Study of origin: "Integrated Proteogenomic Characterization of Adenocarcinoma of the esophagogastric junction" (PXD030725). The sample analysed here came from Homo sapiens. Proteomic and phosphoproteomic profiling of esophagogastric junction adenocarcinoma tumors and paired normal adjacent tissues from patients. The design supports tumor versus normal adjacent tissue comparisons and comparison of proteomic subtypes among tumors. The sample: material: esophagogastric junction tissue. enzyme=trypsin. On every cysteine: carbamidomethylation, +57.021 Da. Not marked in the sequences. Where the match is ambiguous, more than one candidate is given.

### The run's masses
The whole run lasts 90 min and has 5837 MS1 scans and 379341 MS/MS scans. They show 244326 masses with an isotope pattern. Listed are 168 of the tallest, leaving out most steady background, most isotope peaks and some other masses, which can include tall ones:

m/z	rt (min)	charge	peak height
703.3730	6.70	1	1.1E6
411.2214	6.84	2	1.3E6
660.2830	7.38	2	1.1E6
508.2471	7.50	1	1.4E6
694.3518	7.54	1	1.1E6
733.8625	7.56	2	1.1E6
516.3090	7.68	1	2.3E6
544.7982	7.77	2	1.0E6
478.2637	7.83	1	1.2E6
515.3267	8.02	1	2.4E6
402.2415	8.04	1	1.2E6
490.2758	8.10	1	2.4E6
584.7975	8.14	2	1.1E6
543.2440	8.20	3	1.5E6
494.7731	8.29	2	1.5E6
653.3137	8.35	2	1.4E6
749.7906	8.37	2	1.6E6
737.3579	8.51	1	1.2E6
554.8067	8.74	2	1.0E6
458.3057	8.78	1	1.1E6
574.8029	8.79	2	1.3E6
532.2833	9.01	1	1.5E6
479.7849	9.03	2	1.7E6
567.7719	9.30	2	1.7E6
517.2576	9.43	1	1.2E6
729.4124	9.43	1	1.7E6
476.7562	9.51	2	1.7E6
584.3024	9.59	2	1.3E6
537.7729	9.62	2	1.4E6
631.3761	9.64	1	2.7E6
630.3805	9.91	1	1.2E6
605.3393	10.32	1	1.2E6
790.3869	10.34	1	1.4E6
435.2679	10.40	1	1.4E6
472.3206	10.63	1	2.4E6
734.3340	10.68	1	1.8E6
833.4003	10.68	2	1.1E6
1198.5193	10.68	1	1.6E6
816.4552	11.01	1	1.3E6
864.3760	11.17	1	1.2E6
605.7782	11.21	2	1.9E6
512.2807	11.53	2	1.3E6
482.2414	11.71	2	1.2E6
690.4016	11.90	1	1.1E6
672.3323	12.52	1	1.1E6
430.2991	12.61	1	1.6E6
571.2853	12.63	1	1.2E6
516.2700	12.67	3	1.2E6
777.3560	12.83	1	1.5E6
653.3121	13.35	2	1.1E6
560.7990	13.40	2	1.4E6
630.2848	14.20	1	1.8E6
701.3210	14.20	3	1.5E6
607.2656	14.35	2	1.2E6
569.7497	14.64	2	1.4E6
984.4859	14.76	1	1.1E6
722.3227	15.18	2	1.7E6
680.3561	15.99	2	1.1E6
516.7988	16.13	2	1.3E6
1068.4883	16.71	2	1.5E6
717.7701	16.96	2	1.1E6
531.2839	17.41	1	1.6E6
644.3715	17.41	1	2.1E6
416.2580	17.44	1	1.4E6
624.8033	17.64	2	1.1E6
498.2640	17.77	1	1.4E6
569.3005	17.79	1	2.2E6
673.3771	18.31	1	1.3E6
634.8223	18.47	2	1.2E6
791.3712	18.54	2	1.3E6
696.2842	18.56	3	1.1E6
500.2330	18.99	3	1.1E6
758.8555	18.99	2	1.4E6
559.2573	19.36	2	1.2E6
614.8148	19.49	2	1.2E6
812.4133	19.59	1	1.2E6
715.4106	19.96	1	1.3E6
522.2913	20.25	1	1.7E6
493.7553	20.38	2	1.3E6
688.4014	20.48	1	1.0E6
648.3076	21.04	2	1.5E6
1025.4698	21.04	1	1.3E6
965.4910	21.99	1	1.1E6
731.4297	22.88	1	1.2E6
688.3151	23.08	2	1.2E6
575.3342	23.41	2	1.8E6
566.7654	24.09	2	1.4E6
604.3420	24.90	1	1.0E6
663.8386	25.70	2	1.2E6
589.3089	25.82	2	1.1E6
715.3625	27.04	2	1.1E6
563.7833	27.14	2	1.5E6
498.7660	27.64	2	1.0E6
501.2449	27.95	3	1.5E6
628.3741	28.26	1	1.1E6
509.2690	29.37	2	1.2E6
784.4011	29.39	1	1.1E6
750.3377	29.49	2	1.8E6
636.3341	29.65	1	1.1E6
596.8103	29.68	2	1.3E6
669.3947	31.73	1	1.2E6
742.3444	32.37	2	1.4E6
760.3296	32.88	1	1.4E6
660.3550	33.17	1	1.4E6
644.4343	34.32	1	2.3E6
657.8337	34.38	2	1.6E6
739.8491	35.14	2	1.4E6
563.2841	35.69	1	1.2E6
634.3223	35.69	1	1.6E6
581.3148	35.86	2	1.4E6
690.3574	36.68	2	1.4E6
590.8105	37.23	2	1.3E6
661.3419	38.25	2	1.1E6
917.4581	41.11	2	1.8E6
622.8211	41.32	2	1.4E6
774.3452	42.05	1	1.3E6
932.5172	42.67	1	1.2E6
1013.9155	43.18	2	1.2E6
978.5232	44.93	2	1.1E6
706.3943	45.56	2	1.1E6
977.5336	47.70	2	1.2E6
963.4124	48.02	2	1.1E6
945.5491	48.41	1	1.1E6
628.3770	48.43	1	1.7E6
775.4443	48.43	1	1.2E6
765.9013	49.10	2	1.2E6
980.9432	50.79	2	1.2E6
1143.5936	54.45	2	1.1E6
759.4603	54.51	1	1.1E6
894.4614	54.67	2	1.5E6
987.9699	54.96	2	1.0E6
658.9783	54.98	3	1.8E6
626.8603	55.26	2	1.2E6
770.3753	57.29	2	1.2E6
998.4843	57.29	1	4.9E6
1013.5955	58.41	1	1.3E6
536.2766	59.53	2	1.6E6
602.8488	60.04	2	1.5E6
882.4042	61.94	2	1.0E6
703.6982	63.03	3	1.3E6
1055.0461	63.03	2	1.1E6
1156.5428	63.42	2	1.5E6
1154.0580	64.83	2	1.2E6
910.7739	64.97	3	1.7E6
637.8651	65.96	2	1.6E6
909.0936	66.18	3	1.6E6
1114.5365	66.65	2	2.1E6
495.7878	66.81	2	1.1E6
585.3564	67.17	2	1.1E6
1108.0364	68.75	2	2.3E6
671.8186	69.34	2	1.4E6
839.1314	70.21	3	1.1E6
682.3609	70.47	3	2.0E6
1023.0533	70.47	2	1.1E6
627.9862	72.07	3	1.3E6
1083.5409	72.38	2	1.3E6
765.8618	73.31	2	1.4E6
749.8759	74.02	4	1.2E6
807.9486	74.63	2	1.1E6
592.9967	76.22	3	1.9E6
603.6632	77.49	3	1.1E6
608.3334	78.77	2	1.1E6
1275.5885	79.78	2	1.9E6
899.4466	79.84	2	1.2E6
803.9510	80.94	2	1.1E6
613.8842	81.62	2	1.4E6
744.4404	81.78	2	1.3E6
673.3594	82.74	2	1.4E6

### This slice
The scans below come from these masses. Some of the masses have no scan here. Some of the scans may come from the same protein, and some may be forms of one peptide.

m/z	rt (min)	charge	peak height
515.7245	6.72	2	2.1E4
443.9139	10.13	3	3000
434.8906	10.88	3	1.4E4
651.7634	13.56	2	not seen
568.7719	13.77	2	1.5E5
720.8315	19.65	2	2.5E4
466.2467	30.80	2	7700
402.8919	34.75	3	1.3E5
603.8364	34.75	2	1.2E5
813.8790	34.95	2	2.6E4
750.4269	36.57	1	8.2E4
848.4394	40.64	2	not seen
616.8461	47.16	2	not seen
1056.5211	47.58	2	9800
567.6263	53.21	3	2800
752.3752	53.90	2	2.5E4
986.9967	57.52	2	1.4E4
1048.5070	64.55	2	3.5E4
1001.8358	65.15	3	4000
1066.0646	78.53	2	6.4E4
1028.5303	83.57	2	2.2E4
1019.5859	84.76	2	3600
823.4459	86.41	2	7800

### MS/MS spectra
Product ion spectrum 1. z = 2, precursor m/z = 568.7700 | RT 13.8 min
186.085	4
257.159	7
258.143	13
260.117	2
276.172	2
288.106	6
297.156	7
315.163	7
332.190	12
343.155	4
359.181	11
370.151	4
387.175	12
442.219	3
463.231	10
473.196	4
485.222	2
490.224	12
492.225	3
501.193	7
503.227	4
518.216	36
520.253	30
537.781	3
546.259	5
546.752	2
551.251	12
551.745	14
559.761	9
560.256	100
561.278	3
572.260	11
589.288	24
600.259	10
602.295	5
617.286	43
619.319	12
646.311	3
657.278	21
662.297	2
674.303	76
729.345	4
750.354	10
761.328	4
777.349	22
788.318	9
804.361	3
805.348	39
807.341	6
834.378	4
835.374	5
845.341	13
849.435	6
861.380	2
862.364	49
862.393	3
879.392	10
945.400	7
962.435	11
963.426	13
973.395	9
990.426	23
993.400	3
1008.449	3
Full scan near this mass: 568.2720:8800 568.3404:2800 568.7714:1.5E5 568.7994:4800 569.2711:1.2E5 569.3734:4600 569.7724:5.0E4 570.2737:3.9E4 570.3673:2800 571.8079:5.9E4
What each peak is: no ion series assigned
Sequences that fit: no confident match

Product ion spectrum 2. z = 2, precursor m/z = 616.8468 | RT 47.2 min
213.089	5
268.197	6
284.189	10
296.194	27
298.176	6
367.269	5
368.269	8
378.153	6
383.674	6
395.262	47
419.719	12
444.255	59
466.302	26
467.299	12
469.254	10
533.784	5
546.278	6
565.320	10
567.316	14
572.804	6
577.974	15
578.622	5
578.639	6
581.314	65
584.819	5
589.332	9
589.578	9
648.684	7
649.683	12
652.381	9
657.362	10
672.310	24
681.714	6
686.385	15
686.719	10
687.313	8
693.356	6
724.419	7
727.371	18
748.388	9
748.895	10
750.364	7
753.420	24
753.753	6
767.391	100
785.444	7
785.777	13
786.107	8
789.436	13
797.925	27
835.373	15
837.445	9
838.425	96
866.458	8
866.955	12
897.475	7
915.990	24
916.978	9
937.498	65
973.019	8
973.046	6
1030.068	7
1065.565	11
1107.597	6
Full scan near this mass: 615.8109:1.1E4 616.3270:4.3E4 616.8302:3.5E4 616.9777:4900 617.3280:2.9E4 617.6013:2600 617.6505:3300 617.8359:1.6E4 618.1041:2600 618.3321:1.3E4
What each peak is: y(6) (767.391) | y(7) (838.425) | y(8) (937.498) | y(5) (581.314) | y(4) (444.255) | b(4) (395.262) | b(3) (296.194) | b(5) (466.302) | b(7) (789.436) | y(7)^2+ (419.719) | y(8)^2+ (469.254) | b(6) (652.381) | y(6)-17 (750.364) | y(10) (1107.597) | a(4) (367.269)
Sequences that fit:
1) (+26.02)-VGIVAWHPTAR, 70%
2) something unlisted, 30%

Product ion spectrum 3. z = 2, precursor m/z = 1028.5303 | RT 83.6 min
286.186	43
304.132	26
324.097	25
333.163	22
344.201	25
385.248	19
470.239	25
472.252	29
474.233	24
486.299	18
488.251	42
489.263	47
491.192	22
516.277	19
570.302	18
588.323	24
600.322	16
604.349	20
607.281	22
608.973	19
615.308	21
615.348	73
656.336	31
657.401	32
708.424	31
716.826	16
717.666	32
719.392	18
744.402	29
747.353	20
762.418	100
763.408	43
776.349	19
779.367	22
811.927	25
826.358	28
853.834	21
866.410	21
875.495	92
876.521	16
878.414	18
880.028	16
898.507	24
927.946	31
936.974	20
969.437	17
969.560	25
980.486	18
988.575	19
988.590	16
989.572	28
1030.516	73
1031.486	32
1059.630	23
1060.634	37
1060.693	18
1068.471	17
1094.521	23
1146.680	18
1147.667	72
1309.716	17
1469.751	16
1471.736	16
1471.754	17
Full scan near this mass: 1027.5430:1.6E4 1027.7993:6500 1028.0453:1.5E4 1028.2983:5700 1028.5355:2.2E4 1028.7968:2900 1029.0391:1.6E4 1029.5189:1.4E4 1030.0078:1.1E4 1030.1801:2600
What each peak is: y(6) (762.418) | y(7) (875.495) | y(5) (615.348) | b(5) (488.251) | y(16)-17^2+ (927.946) | y(6)-18 (744.402) | int. MTA (304.132) | y(14)-17^2+ (811.927) | b(5)-18 (470.239) | y(9) (1059.630) | b(7) (747.353) | y(3) (385.248) | y(4) (486.299) | b(10) (1068.471) | y(11) (1309.716) | y(8) (988.590) | y(12) (1469.751)
Sequences that fit:
1) ALMTAVCYSAIIFETPLR, 99%

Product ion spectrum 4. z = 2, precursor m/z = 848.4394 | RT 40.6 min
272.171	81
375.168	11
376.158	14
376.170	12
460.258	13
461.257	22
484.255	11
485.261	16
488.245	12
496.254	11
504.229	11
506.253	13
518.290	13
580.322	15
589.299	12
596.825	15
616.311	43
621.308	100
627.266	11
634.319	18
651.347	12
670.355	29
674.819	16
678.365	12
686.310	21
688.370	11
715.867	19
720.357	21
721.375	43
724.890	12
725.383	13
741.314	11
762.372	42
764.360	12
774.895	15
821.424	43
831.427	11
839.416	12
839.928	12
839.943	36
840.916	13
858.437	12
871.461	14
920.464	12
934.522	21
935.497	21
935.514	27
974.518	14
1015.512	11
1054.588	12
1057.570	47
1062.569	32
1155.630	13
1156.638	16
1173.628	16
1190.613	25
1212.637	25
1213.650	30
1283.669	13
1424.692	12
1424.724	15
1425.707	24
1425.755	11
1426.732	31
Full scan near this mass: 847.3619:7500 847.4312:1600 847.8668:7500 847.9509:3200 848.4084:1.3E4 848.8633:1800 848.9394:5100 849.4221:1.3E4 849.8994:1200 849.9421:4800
What each peak is: y(5) (621.308) | y(2) (272.171) | b(10)-18 (1057.570) | y(7) (821.424) | b(6)-18 (616.311) | b(7) (762.372) | y(9) (1062.569) | b(11) 13C (1213.650) | y(10) (1190.613) | b(11) (1212.637) | y(8) (934.522) | y(13)-17^2+ (715.867) | b(6) (634.319) | b(13) (1424.724) | y(14)^2+ (774.895) | b(5) (506.253) | b(5)-18 (488.245) | parent-17^2+ (839.928) | b(8)-17 (858.437) | b(4)-18 (375.168) | y(4) (484.255)
Sequences that fit:
1) FTGSLQQLTVHPDPR, 99%

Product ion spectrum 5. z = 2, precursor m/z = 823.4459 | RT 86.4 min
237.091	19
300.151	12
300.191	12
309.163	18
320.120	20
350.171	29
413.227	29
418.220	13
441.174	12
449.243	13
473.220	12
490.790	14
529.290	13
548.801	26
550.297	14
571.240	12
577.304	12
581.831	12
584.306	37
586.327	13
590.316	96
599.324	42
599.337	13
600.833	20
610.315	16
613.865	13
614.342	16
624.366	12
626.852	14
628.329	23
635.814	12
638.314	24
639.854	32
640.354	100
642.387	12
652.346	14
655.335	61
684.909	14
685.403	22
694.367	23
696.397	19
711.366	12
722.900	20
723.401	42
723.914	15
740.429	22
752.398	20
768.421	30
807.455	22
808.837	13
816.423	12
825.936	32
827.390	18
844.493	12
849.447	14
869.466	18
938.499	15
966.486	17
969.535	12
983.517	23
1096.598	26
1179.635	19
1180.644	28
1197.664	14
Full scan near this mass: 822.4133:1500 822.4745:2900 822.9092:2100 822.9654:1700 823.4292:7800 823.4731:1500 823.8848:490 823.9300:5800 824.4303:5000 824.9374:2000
What each peak is: b(6) (655.335) | b(5) (584.306) | b(7) (768.421) | y(3) (350.171) | b(11)-17 (1180.644) | b(10) (1096.598) | b(6)-17 (638.314) | b(9) (983.517) | a(7) (740.429) | b(11)-18 (1179.635) | y(2) (237.091) | b(8) (869.466) | b(9)-17 (966.486) | b(11) (1197.664) | y(5) (550.297) | y(4) (449.243) | int. VLS (300.191)
Sequences that fit:
1) LQNLDALTNLTVLSM, 99%

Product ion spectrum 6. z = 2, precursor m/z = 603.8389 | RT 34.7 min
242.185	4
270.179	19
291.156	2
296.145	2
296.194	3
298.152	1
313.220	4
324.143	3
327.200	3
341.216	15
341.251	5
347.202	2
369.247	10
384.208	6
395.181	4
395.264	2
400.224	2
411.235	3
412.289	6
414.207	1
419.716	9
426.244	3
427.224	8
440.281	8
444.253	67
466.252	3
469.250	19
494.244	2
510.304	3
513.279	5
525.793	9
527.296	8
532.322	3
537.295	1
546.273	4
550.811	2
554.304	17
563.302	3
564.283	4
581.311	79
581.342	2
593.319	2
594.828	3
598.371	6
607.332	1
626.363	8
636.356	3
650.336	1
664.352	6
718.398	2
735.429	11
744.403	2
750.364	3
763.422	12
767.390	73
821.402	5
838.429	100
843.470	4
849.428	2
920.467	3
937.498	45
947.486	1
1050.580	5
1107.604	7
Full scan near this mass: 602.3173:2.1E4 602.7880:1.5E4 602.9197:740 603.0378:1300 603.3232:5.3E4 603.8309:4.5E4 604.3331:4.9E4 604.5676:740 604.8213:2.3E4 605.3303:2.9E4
What each peak is: y(7) (838.429) | y(5) (581.311) | y(6) (767.390) | y(4) (444.253) | y(8) (937.498) | b(3) (270.179) | y(8)^2+ (469.250) | y(10)^2+ (554.304) | int. GIVA (341.216) | b(7) (763.422) | a(7) (735.429) | b(4) (369.247) | y(7)^2+ (419.716) | y(9)^2+ (525.793) | b(5) (440.281) | b(6) (626.363) | y(4)-17 (427.224) | y(10) (1107.604) | a(5) (412.289) | a(6) (598.371) | a(4) (341.251) | y(7)-17 (821.402) | y(9) (1050.580) | int. AWH (395.181) | a(3) (242.185) | y(5)-17 (564.283) | int. WH (324.143) | y(6)-17 (750.364) | parent-18^2+ (594.828) | y(5)-18 (563.302) | y(8)-17 (920.467) | y(4)-18 (426.244) | y(5)^2+ (291.156) | y(3) (347.202)
Sequences that fit:
1) VGIVAWHPTAR, 99%

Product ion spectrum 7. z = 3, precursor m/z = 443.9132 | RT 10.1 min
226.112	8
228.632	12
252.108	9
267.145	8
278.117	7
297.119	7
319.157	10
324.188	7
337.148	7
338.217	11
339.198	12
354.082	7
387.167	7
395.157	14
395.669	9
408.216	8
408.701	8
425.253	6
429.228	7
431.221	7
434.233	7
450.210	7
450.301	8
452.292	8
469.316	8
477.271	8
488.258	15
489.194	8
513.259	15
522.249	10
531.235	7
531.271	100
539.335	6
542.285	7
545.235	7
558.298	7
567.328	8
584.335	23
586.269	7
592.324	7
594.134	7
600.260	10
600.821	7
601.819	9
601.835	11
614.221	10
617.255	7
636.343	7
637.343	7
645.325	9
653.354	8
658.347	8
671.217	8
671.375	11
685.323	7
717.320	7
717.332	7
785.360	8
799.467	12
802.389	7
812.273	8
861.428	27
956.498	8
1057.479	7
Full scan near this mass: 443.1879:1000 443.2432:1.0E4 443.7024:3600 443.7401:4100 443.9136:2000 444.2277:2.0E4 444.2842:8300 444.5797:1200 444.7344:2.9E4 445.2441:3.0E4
What each peak is: y(5) (531.271) | y(8) (861.428) | b(5) (584.335) | y(5)-18 (513.259) | b(3)-17 (339.198) | b(7) (799.467) | b(3)-18 (338.217) | b(6) (671.375) | y(9)-18 (956.498) | b(4)-17 (452.292) | b(6)-18 (653.354) | b(4) (469.316) | b(11)^2+ (592.324) | y(8)^2+ (431.221)
Sequences that fit:
1) KNILDSKPTAN(+0.98)K, 40%
2) something unlisted, 60%

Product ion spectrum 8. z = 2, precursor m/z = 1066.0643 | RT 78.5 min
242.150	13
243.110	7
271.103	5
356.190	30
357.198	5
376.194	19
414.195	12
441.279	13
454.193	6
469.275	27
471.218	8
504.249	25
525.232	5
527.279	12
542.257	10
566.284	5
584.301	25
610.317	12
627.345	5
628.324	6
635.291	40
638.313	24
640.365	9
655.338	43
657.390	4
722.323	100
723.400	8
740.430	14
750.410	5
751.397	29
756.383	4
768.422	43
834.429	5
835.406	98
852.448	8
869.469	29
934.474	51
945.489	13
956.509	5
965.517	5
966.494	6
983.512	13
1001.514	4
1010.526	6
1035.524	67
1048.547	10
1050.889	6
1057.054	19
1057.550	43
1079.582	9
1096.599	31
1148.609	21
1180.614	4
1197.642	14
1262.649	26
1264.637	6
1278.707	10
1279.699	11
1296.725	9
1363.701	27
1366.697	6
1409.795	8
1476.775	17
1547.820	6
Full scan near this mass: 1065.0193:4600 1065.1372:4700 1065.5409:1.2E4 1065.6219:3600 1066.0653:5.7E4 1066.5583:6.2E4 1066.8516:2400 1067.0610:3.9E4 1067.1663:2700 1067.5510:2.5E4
Relative to scan 5, this peptide measures about 485.24 Da heavier. Shared peaks include scan 5's b(5), b(6), b(7), b(8), b(9), b(10) and b(11). Shifted by that mass: that scan's y(2) to 722.323 (y(6) here), y(3) to 835.406 (y(7) here), y(4) to 934.474 (y(8) here), y(5) to 1035.524 (y(9) here).
What each peak is: y(6) (722.323) | y(7) (835.406) | y(9) (1035.524) | y(8) (934.474) | b(6) (655.338) | b(7) (768.422) | parent-17^2+ (1057.550) | y(5) (635.291) | b(10) (1096.599) | b(3) (356.190) | b(7)-17 (751.397) | b(8) (869.469) | b(4) (469.275) | y(12) (1363.701) | y(11) (1262.649) | b(5) (584.301) | y(4) (504.249) | b(6)-17 (638.313) | y(10) (1148.609) | y(3) (376.194) | parent-18^2+ (1057.054) | y(13) (1476.775) | a(7) (740.430) | b(11) (1197.642) | b(2) (242.150) | y(17)^2+ (945.489) | b(9) (983.512) | a(4) (441.279) | int. NLDA (414.195) | b(12)-18 13C (1279.699) | b(12)-18 (1278.707) | int. QNLD (471.218) | b(8)-17 (852.448) | b(13) (1409.795) | int. QN (243.110) | b(9)-17 (966.494) | y(14) (1547.820) | b(7)-18 (750.410) | a(6) (627.345) | b(11)-17 (1180.614)
Sequences that fit:
1) LQNLDALTNLTVLSMQSNR, 99%

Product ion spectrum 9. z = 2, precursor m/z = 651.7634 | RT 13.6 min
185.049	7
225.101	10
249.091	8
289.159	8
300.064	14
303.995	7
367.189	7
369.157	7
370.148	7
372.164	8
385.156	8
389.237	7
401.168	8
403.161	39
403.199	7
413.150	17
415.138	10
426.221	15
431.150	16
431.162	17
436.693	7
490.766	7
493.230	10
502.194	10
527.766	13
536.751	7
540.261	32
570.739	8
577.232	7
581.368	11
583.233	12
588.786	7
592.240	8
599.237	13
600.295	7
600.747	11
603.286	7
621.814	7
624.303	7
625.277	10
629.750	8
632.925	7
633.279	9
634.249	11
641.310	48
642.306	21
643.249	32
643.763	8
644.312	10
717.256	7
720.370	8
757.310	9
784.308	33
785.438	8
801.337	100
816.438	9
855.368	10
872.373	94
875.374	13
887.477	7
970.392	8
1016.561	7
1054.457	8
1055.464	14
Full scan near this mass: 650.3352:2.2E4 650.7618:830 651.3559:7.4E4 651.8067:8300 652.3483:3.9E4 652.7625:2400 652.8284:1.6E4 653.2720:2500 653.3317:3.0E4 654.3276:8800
What each peak is: no ion series assigned
Sequences that fit: none found

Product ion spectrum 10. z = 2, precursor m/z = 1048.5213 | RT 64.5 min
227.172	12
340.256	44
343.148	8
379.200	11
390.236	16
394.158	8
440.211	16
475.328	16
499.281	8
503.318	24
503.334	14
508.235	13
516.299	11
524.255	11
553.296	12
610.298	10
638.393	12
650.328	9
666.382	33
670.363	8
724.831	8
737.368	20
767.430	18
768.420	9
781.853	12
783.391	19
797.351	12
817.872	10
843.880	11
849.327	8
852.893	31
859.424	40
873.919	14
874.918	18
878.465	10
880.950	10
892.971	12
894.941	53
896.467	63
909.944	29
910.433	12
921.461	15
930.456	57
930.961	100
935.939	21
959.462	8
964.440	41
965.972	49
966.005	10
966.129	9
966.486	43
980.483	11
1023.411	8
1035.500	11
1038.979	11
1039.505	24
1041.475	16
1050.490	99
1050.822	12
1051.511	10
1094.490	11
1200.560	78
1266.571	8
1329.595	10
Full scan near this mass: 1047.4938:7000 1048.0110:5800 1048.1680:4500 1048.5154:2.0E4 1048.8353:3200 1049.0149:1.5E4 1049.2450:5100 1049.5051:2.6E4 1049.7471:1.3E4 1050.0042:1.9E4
What each peak is: b(17)^2+ 13C (930.961) | y(12) (1200.560) | b(7) (896.467) | b(17)^2+ (930.456) | b(16)^2+ (894.941) | b(18)^2+ (965.972) | b(3) (340.256) | b(15)^2+ (859.424) | b(5) (666.382) | b(4) (503.318) | parent-18^2+ (1039.505) | b(6) (767.430) | int. LYY (440.211) | int. ILY (390.236) | a(4) (475.328) | b(17)-18^2+ (921.461) | y(5) (508.235) | y(15)^2+ (797.351) | int. ILYY (553.296) | b(2) (227.172) | y(4) (379.200) | y(13) (1329.595) | b(7)-18 (878.465) | int. YTE (394.158) | y(9) (959.462)
Sequences that fit:
1) IILYYTEPGSHVSQEAAAF, 99%

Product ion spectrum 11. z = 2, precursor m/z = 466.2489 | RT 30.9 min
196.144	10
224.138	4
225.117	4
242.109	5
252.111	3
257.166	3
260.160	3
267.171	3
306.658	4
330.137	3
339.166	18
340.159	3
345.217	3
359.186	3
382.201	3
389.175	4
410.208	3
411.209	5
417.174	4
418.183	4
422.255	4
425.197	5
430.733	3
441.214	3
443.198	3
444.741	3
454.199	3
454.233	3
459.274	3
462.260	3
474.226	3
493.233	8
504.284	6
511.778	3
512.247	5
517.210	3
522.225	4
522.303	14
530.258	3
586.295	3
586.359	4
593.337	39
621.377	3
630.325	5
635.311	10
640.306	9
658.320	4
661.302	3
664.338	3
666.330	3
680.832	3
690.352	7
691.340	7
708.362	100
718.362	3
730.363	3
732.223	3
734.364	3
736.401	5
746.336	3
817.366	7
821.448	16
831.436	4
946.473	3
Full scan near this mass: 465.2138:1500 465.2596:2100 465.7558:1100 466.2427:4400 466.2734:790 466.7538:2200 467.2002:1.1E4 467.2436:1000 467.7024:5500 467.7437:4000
What each peak is: no ion series assigned
Sequences that fit: none found

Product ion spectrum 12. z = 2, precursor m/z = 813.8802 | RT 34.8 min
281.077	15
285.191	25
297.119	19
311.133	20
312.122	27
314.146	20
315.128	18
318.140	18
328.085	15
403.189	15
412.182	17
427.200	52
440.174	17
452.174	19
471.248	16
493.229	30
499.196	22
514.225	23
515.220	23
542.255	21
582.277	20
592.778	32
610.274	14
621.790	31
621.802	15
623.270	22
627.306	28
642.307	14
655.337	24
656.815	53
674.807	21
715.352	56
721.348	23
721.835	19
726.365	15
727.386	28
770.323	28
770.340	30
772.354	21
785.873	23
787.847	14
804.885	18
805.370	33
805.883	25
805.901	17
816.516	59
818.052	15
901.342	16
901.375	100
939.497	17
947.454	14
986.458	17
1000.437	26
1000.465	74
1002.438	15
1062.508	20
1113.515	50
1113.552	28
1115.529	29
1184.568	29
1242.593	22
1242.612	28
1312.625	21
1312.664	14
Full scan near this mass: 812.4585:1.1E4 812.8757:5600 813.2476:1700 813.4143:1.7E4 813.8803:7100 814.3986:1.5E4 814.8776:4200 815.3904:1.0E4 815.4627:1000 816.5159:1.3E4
What each peak is: y(7) (901.375) | y(8) (1000.465) | y(12)^2+ (656.815) | y(3) (427.200) | parent-17^2+ (805.370) | y(6) (770.340) | y(10) (1184.568) | b(7) (627.306) | y(13)^2+ (721.348) | b(6) (514.225) | y(12) (1312.625) | b(3)-18 (297.119) | parent-18^2+ (804.885) | b(3) (315.128) | b(10) (986.458) | b(8) (726.365) | b(7)-17 (610.274)
Sequences that fit:
1) GQEAGALVMEVDHDR, 99%

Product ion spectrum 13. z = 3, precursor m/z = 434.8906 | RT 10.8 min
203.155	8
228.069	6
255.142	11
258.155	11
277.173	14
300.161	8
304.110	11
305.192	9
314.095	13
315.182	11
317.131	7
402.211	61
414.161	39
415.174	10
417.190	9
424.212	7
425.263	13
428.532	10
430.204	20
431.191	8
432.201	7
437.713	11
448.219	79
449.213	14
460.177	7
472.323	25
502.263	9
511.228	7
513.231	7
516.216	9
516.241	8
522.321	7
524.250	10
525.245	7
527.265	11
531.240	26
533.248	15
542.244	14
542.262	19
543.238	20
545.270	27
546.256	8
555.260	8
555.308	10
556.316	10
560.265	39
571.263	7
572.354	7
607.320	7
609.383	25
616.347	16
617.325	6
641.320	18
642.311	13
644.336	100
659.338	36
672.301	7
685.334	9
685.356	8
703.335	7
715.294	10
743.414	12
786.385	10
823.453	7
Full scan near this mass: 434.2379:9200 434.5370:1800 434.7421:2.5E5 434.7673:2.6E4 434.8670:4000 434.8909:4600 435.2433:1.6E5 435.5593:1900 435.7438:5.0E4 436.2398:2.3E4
What each peak is: no ion series assigned
Sequences that fit: unassigned

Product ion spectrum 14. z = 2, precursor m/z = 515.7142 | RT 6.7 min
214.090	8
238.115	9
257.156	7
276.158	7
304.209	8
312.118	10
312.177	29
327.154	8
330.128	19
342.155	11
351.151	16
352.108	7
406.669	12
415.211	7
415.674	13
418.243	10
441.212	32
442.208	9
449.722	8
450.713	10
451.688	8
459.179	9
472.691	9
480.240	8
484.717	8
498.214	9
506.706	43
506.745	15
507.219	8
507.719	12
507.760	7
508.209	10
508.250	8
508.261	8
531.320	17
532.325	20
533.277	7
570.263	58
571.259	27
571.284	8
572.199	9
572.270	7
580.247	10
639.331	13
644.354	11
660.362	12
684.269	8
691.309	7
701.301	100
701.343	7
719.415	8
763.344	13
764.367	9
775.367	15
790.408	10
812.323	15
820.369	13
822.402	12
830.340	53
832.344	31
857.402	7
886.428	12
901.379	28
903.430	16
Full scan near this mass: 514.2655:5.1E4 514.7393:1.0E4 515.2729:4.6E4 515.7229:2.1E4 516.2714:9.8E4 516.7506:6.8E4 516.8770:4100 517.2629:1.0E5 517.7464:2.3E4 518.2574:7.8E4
What each peak is: y(5) (701.301) | y(4) (570.263) | y(6) (830.340) | parent-18^2+ (506.706) | y(3) (441.212) | y(2) (312.177) | y(7) (901.379) | b(3) (330.128) | y(5)^2+ (351.151) | y(6)-18 (812.323) | y(6)^2+ (415.674) | y(6)-18^2+ (406.669) | y(5)-18^2+ (342.155) | b(3)-18 (312.118) | b(5)-18 (572.199) | y(5)-17 (684.269)
Sequences that fit:
1) EAEMEEHR, 99%

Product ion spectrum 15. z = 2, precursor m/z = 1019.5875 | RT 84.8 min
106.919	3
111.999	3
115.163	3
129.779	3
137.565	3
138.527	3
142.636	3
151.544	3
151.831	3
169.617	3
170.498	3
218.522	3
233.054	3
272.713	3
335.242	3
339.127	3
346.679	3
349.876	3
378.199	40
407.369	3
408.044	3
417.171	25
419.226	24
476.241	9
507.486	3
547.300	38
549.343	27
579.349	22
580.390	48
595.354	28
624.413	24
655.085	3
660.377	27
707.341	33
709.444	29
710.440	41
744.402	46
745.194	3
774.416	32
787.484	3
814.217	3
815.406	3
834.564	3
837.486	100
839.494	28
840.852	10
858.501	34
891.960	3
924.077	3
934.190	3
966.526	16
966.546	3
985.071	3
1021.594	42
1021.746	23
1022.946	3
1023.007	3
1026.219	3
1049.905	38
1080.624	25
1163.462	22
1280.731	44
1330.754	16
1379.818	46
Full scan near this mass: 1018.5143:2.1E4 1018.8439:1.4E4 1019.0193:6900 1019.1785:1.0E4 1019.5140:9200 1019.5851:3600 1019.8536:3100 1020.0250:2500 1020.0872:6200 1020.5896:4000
What each peak is: no ion series assigned
Sequences that fit: not identified

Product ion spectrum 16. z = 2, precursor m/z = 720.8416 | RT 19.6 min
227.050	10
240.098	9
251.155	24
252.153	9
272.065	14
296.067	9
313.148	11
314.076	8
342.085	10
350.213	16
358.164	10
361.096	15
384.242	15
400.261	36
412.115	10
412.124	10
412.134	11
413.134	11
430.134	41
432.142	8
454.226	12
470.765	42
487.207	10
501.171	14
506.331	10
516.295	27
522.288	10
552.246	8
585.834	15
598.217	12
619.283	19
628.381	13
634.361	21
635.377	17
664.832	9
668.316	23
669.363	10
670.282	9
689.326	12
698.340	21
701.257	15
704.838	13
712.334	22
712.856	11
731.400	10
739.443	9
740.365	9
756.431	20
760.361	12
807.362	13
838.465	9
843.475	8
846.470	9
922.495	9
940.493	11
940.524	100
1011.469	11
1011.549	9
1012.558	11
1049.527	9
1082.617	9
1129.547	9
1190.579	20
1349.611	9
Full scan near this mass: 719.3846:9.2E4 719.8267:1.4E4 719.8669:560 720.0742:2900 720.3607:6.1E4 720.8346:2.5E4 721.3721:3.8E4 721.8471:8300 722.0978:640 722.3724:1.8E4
What each peak is: y(8) (940.524) | y(8)^2+ (470.765) | b(4) (430.134) | y(3) (400.261) | parent-17^2+ (712.334) | y(6) (756.431) | b(5) (501.171) | b(2) (272.065) | y(5) (628.381) | b(6) (598.217) | y(9) 13C (1012.558) | int. PSQ (313.148) | b(4)-18 (412.124) | y(9) (1011.549) | y(8)-18 (922.495) | y(10) (1082.617) | y(7) (843.475)
Sequences that fit:
1) CQ(-17.03)SAAPSQLDKPR, 75%
2) something unlisted, 25%

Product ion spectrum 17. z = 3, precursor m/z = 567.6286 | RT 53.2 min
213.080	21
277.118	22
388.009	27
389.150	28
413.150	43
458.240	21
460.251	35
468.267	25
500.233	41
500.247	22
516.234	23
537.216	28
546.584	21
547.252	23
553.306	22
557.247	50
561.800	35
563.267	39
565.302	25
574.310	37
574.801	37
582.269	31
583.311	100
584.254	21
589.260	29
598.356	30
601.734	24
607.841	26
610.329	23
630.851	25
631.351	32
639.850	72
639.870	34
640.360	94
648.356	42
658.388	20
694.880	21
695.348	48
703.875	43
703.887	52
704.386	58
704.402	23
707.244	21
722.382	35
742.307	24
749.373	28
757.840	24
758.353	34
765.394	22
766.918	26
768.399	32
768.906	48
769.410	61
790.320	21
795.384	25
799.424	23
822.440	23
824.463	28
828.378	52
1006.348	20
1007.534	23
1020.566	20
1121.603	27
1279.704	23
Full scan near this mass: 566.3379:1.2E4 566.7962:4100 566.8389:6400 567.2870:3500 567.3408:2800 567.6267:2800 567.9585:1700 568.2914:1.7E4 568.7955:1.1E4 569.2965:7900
What each peak is: b(10)^2+ (583.311) | b(11)^2+ (639.850) | b(13)^2+ 13C2 (769.410) | b(12)^2+ 13C (704.386) | b(12)^2+ (703.887) | b(13)^2+ 13C (768.906) | int. ELQE (500.233) | b(10)-17^2+ (574.801) | b(10)-18^2+ (574.310) | b(13)^2+ (768.399) | b(11)-17^2+ (631.351) | b(5) (598.356) | b(8)^2+ (468.267) | b(11)-18^2+ (630.851) | b(7) (822.440) | y(2)-18 (277.118) | y(8)-17^2+ (500.247) | b(12)-18^2+ (694.880)
Sequences that fit:
1) KIENISHLTELQEF, 99%

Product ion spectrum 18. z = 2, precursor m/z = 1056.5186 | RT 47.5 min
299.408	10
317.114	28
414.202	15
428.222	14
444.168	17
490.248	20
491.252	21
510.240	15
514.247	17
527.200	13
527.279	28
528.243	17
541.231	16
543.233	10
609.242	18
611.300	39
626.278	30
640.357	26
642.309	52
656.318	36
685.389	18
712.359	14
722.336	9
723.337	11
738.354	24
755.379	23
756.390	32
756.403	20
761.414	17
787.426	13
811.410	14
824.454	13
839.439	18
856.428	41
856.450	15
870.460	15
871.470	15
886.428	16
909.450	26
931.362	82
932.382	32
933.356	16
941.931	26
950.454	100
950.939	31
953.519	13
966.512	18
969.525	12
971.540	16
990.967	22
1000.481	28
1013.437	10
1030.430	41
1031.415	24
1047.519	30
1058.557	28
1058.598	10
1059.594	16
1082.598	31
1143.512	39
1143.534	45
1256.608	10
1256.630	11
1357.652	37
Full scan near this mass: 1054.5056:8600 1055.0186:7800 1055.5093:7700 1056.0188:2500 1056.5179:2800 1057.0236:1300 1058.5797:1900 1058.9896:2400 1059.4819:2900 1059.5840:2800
What each peak is: y(16)^2+ (950.454) | y(7) (931.362) | y(8) (1030.430) | y(9) (1143.512) | y(11) (1357.652) | b(6) (656.318) | b(10) (1082.598) | parent-18^2+ (1047.519) | b(5) (527.279) | y(16)-17^2+ (941.931) | b(7)-17 (738.354) | b(7) (755.379) | y(17)-18^2+ (990.967) | int. QGEE (444.168) | y(4) (528.243) | y(15)^2+ (886.428) | y(4)-18 (510.240) | b(8) (856.450) | b(9) (969.525) | y(10) (1256.608)
Sequences that fit:
1) IVQGEEVTLLVNCEEHSR, 99%

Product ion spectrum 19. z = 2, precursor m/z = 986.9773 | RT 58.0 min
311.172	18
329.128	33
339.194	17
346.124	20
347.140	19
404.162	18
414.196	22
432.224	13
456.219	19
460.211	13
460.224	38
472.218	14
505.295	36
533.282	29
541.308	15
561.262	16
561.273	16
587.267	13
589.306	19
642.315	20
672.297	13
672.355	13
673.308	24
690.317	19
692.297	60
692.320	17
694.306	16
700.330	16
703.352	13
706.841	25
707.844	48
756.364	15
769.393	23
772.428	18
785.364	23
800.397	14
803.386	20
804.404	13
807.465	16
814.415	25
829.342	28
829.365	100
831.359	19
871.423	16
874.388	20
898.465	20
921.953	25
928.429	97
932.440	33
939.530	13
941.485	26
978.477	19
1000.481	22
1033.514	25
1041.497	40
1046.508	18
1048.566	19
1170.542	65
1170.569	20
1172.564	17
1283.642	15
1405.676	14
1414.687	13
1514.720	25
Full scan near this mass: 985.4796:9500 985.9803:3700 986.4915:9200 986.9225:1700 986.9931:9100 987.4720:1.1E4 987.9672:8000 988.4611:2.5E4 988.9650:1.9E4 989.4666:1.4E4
What each peak is: y(6) (829.365) | y(7) (928.429) | y(5) (692.297) | y(8) (1041.497) | b(4) (460.224) | b(3)-18 (329.128) | b(8) (932.440) | y(11)^2+ (706.841) | b(7) (803.386) | y(10)^2+ (642.315) | y(9) (1170.569) | b(3) (347.140) | b(6) (690.317) | parent-17^2+ (978.477) | b(5) (561.273) | y(10) (1283.642) | b(6)-18 (672.297)
Sequences that fit:
1) MTNLTELELVHCDLER, 99%

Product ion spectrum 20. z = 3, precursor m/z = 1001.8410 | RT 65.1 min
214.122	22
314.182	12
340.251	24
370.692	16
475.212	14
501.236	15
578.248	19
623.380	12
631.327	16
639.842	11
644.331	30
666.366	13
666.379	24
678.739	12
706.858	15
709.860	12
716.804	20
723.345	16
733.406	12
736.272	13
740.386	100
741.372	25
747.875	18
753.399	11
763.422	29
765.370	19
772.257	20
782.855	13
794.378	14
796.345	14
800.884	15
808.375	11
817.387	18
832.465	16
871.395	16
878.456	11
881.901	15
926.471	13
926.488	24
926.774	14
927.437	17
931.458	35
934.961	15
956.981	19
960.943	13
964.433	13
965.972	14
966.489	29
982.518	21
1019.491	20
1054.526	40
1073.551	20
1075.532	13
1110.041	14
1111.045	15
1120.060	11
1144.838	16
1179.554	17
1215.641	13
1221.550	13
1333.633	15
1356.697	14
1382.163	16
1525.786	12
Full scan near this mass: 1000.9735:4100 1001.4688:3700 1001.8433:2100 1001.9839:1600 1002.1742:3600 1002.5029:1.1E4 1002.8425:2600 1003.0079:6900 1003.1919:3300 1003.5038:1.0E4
What each peak is: y(6) (740.386) | y(20)^2+ (1054.526) | y(8) (926.488) | b(5) (666.379) | y(9) (1073.551) | b(18)-18^2+ (956.981) | y(6)^2+ (370.692) | y(21)-18^2+ (1110.041) | b(18)^2+ (965.972) | y(11) (1215.641) | y(14)-18 (1525.786) | b(7)-18 (878.456)
Sequences that fit:
1) IILYYTEPGSHVSQEAAAFSVPVMTHR, 60%
2) something unlisted, 40%

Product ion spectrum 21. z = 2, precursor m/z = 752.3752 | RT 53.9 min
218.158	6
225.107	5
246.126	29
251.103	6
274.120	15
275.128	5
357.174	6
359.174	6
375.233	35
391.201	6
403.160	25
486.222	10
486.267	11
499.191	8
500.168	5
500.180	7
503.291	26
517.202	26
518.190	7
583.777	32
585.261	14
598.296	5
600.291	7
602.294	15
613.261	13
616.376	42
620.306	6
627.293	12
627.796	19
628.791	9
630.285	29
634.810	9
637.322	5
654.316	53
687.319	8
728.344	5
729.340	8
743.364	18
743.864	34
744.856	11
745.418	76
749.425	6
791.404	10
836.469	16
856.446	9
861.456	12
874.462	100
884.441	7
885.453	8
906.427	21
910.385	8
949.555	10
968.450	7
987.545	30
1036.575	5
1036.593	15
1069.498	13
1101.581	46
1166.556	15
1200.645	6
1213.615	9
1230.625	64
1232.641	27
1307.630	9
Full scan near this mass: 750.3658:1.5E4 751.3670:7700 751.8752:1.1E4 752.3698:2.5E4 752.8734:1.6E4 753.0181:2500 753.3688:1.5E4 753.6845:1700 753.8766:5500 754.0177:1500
What each peak is: y(7) (874.462) | y(6) (745.418) | y(10) (1230.625) | y(9) (1101.581) | y(5) (616.376) | y(3) (375.233) | parent-17^2+ (743.864) | y(8) (987.545) | b(5) (630.285) | a(2) (246.126) | y(4) (503.291) | b(4) (517.202) | b(3) (403.160) | parent-18^2+ (743.364) | a(5) (602.294) | b(2) (274.120) | b(5)-17 (613.261) | y(4)-17 (486.267) | y(7)-18 (856.446) | y(10)-17 (1213.615) | b(4)-18 (499.191) | b(4)-17 (500.180) | int. IEN (357.174)
Sequences that fit:
1) CIENLEELQSLR, 99%

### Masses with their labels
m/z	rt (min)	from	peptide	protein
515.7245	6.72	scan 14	EAEMEEHR	EIF4G1
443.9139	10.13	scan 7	KNILDSKPTAN(+0.98)K (only a guess)	CORO1C, if the peptide is right
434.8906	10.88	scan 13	unassigned	-
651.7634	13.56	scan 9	unassigned	-
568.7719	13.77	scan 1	unassigned	-
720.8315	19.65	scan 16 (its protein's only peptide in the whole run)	CQ(-17.03)SAAPSQLDKPR (uncertain)	PLEKHS1, if the peptide is right (rests on one peptide)
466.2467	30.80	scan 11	unassigned	-
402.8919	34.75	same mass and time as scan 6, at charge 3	VGIVAWHPTAR	CORO1C
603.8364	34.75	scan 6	VGIVAWHPTAR	CORO1C
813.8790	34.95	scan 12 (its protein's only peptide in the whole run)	GQEAGALVMEVDHDR	ANKRD13D (rests on one peptide)
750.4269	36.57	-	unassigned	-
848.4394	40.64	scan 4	FTGSLQQLTVHPDPR	COL15A1
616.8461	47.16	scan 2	(+26.02)-VGIVAWHPTAR (uncertain)	CORO1C, if the peptide is right
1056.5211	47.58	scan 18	IVQGEEVTLLVNCEEHSR	COL15A1
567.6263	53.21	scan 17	KIENISHLTELQEF	PPP1R7
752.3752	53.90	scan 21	CIENLEELQSLR	PPP1R7
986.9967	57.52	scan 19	MTNLTELELVHCDLER	LRRC8C
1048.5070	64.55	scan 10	IILYYTEPGSHVSQEAAAF	COL15A1
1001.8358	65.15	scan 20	IILYYTEPGSHVSQEAAAFSVPVMTHR (uncertain)	COL15A1, if the peptide is right
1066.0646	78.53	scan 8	LQNLDALTNLTVLSMQSNR	PPP1R7
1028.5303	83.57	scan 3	ALMTAVCYSAIIFETPLR	EIF4G1
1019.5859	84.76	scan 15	unassigned	-
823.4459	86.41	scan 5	LQNLDALTNLTVLSM	PPP1R7

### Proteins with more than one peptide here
- Scans 3 and 14: 2 peptides of Eukaryotic translation initiation factor 4 gamma 1 (EIF4G1, Q04637). These scans cover residues 1008-1015 and 1481-1498 of its 1599 residues.
- Scans 4, 10 and 18: 3 peptides of Collagen alpha-1(XV) chain (COL15A1, P39059). These scans cover residues 134-152, 167-184 and 215-229 of its 1388 residues. Scan 20 may belong here too.
- Scans 5, 8, 17 and 21: 4 peptides of Protein phosphatase 1 regulatory subunit 7 (PPP1R7, Q15435). These scans cover residues 112-123, 223-241 and 288-301 of its 360 residues.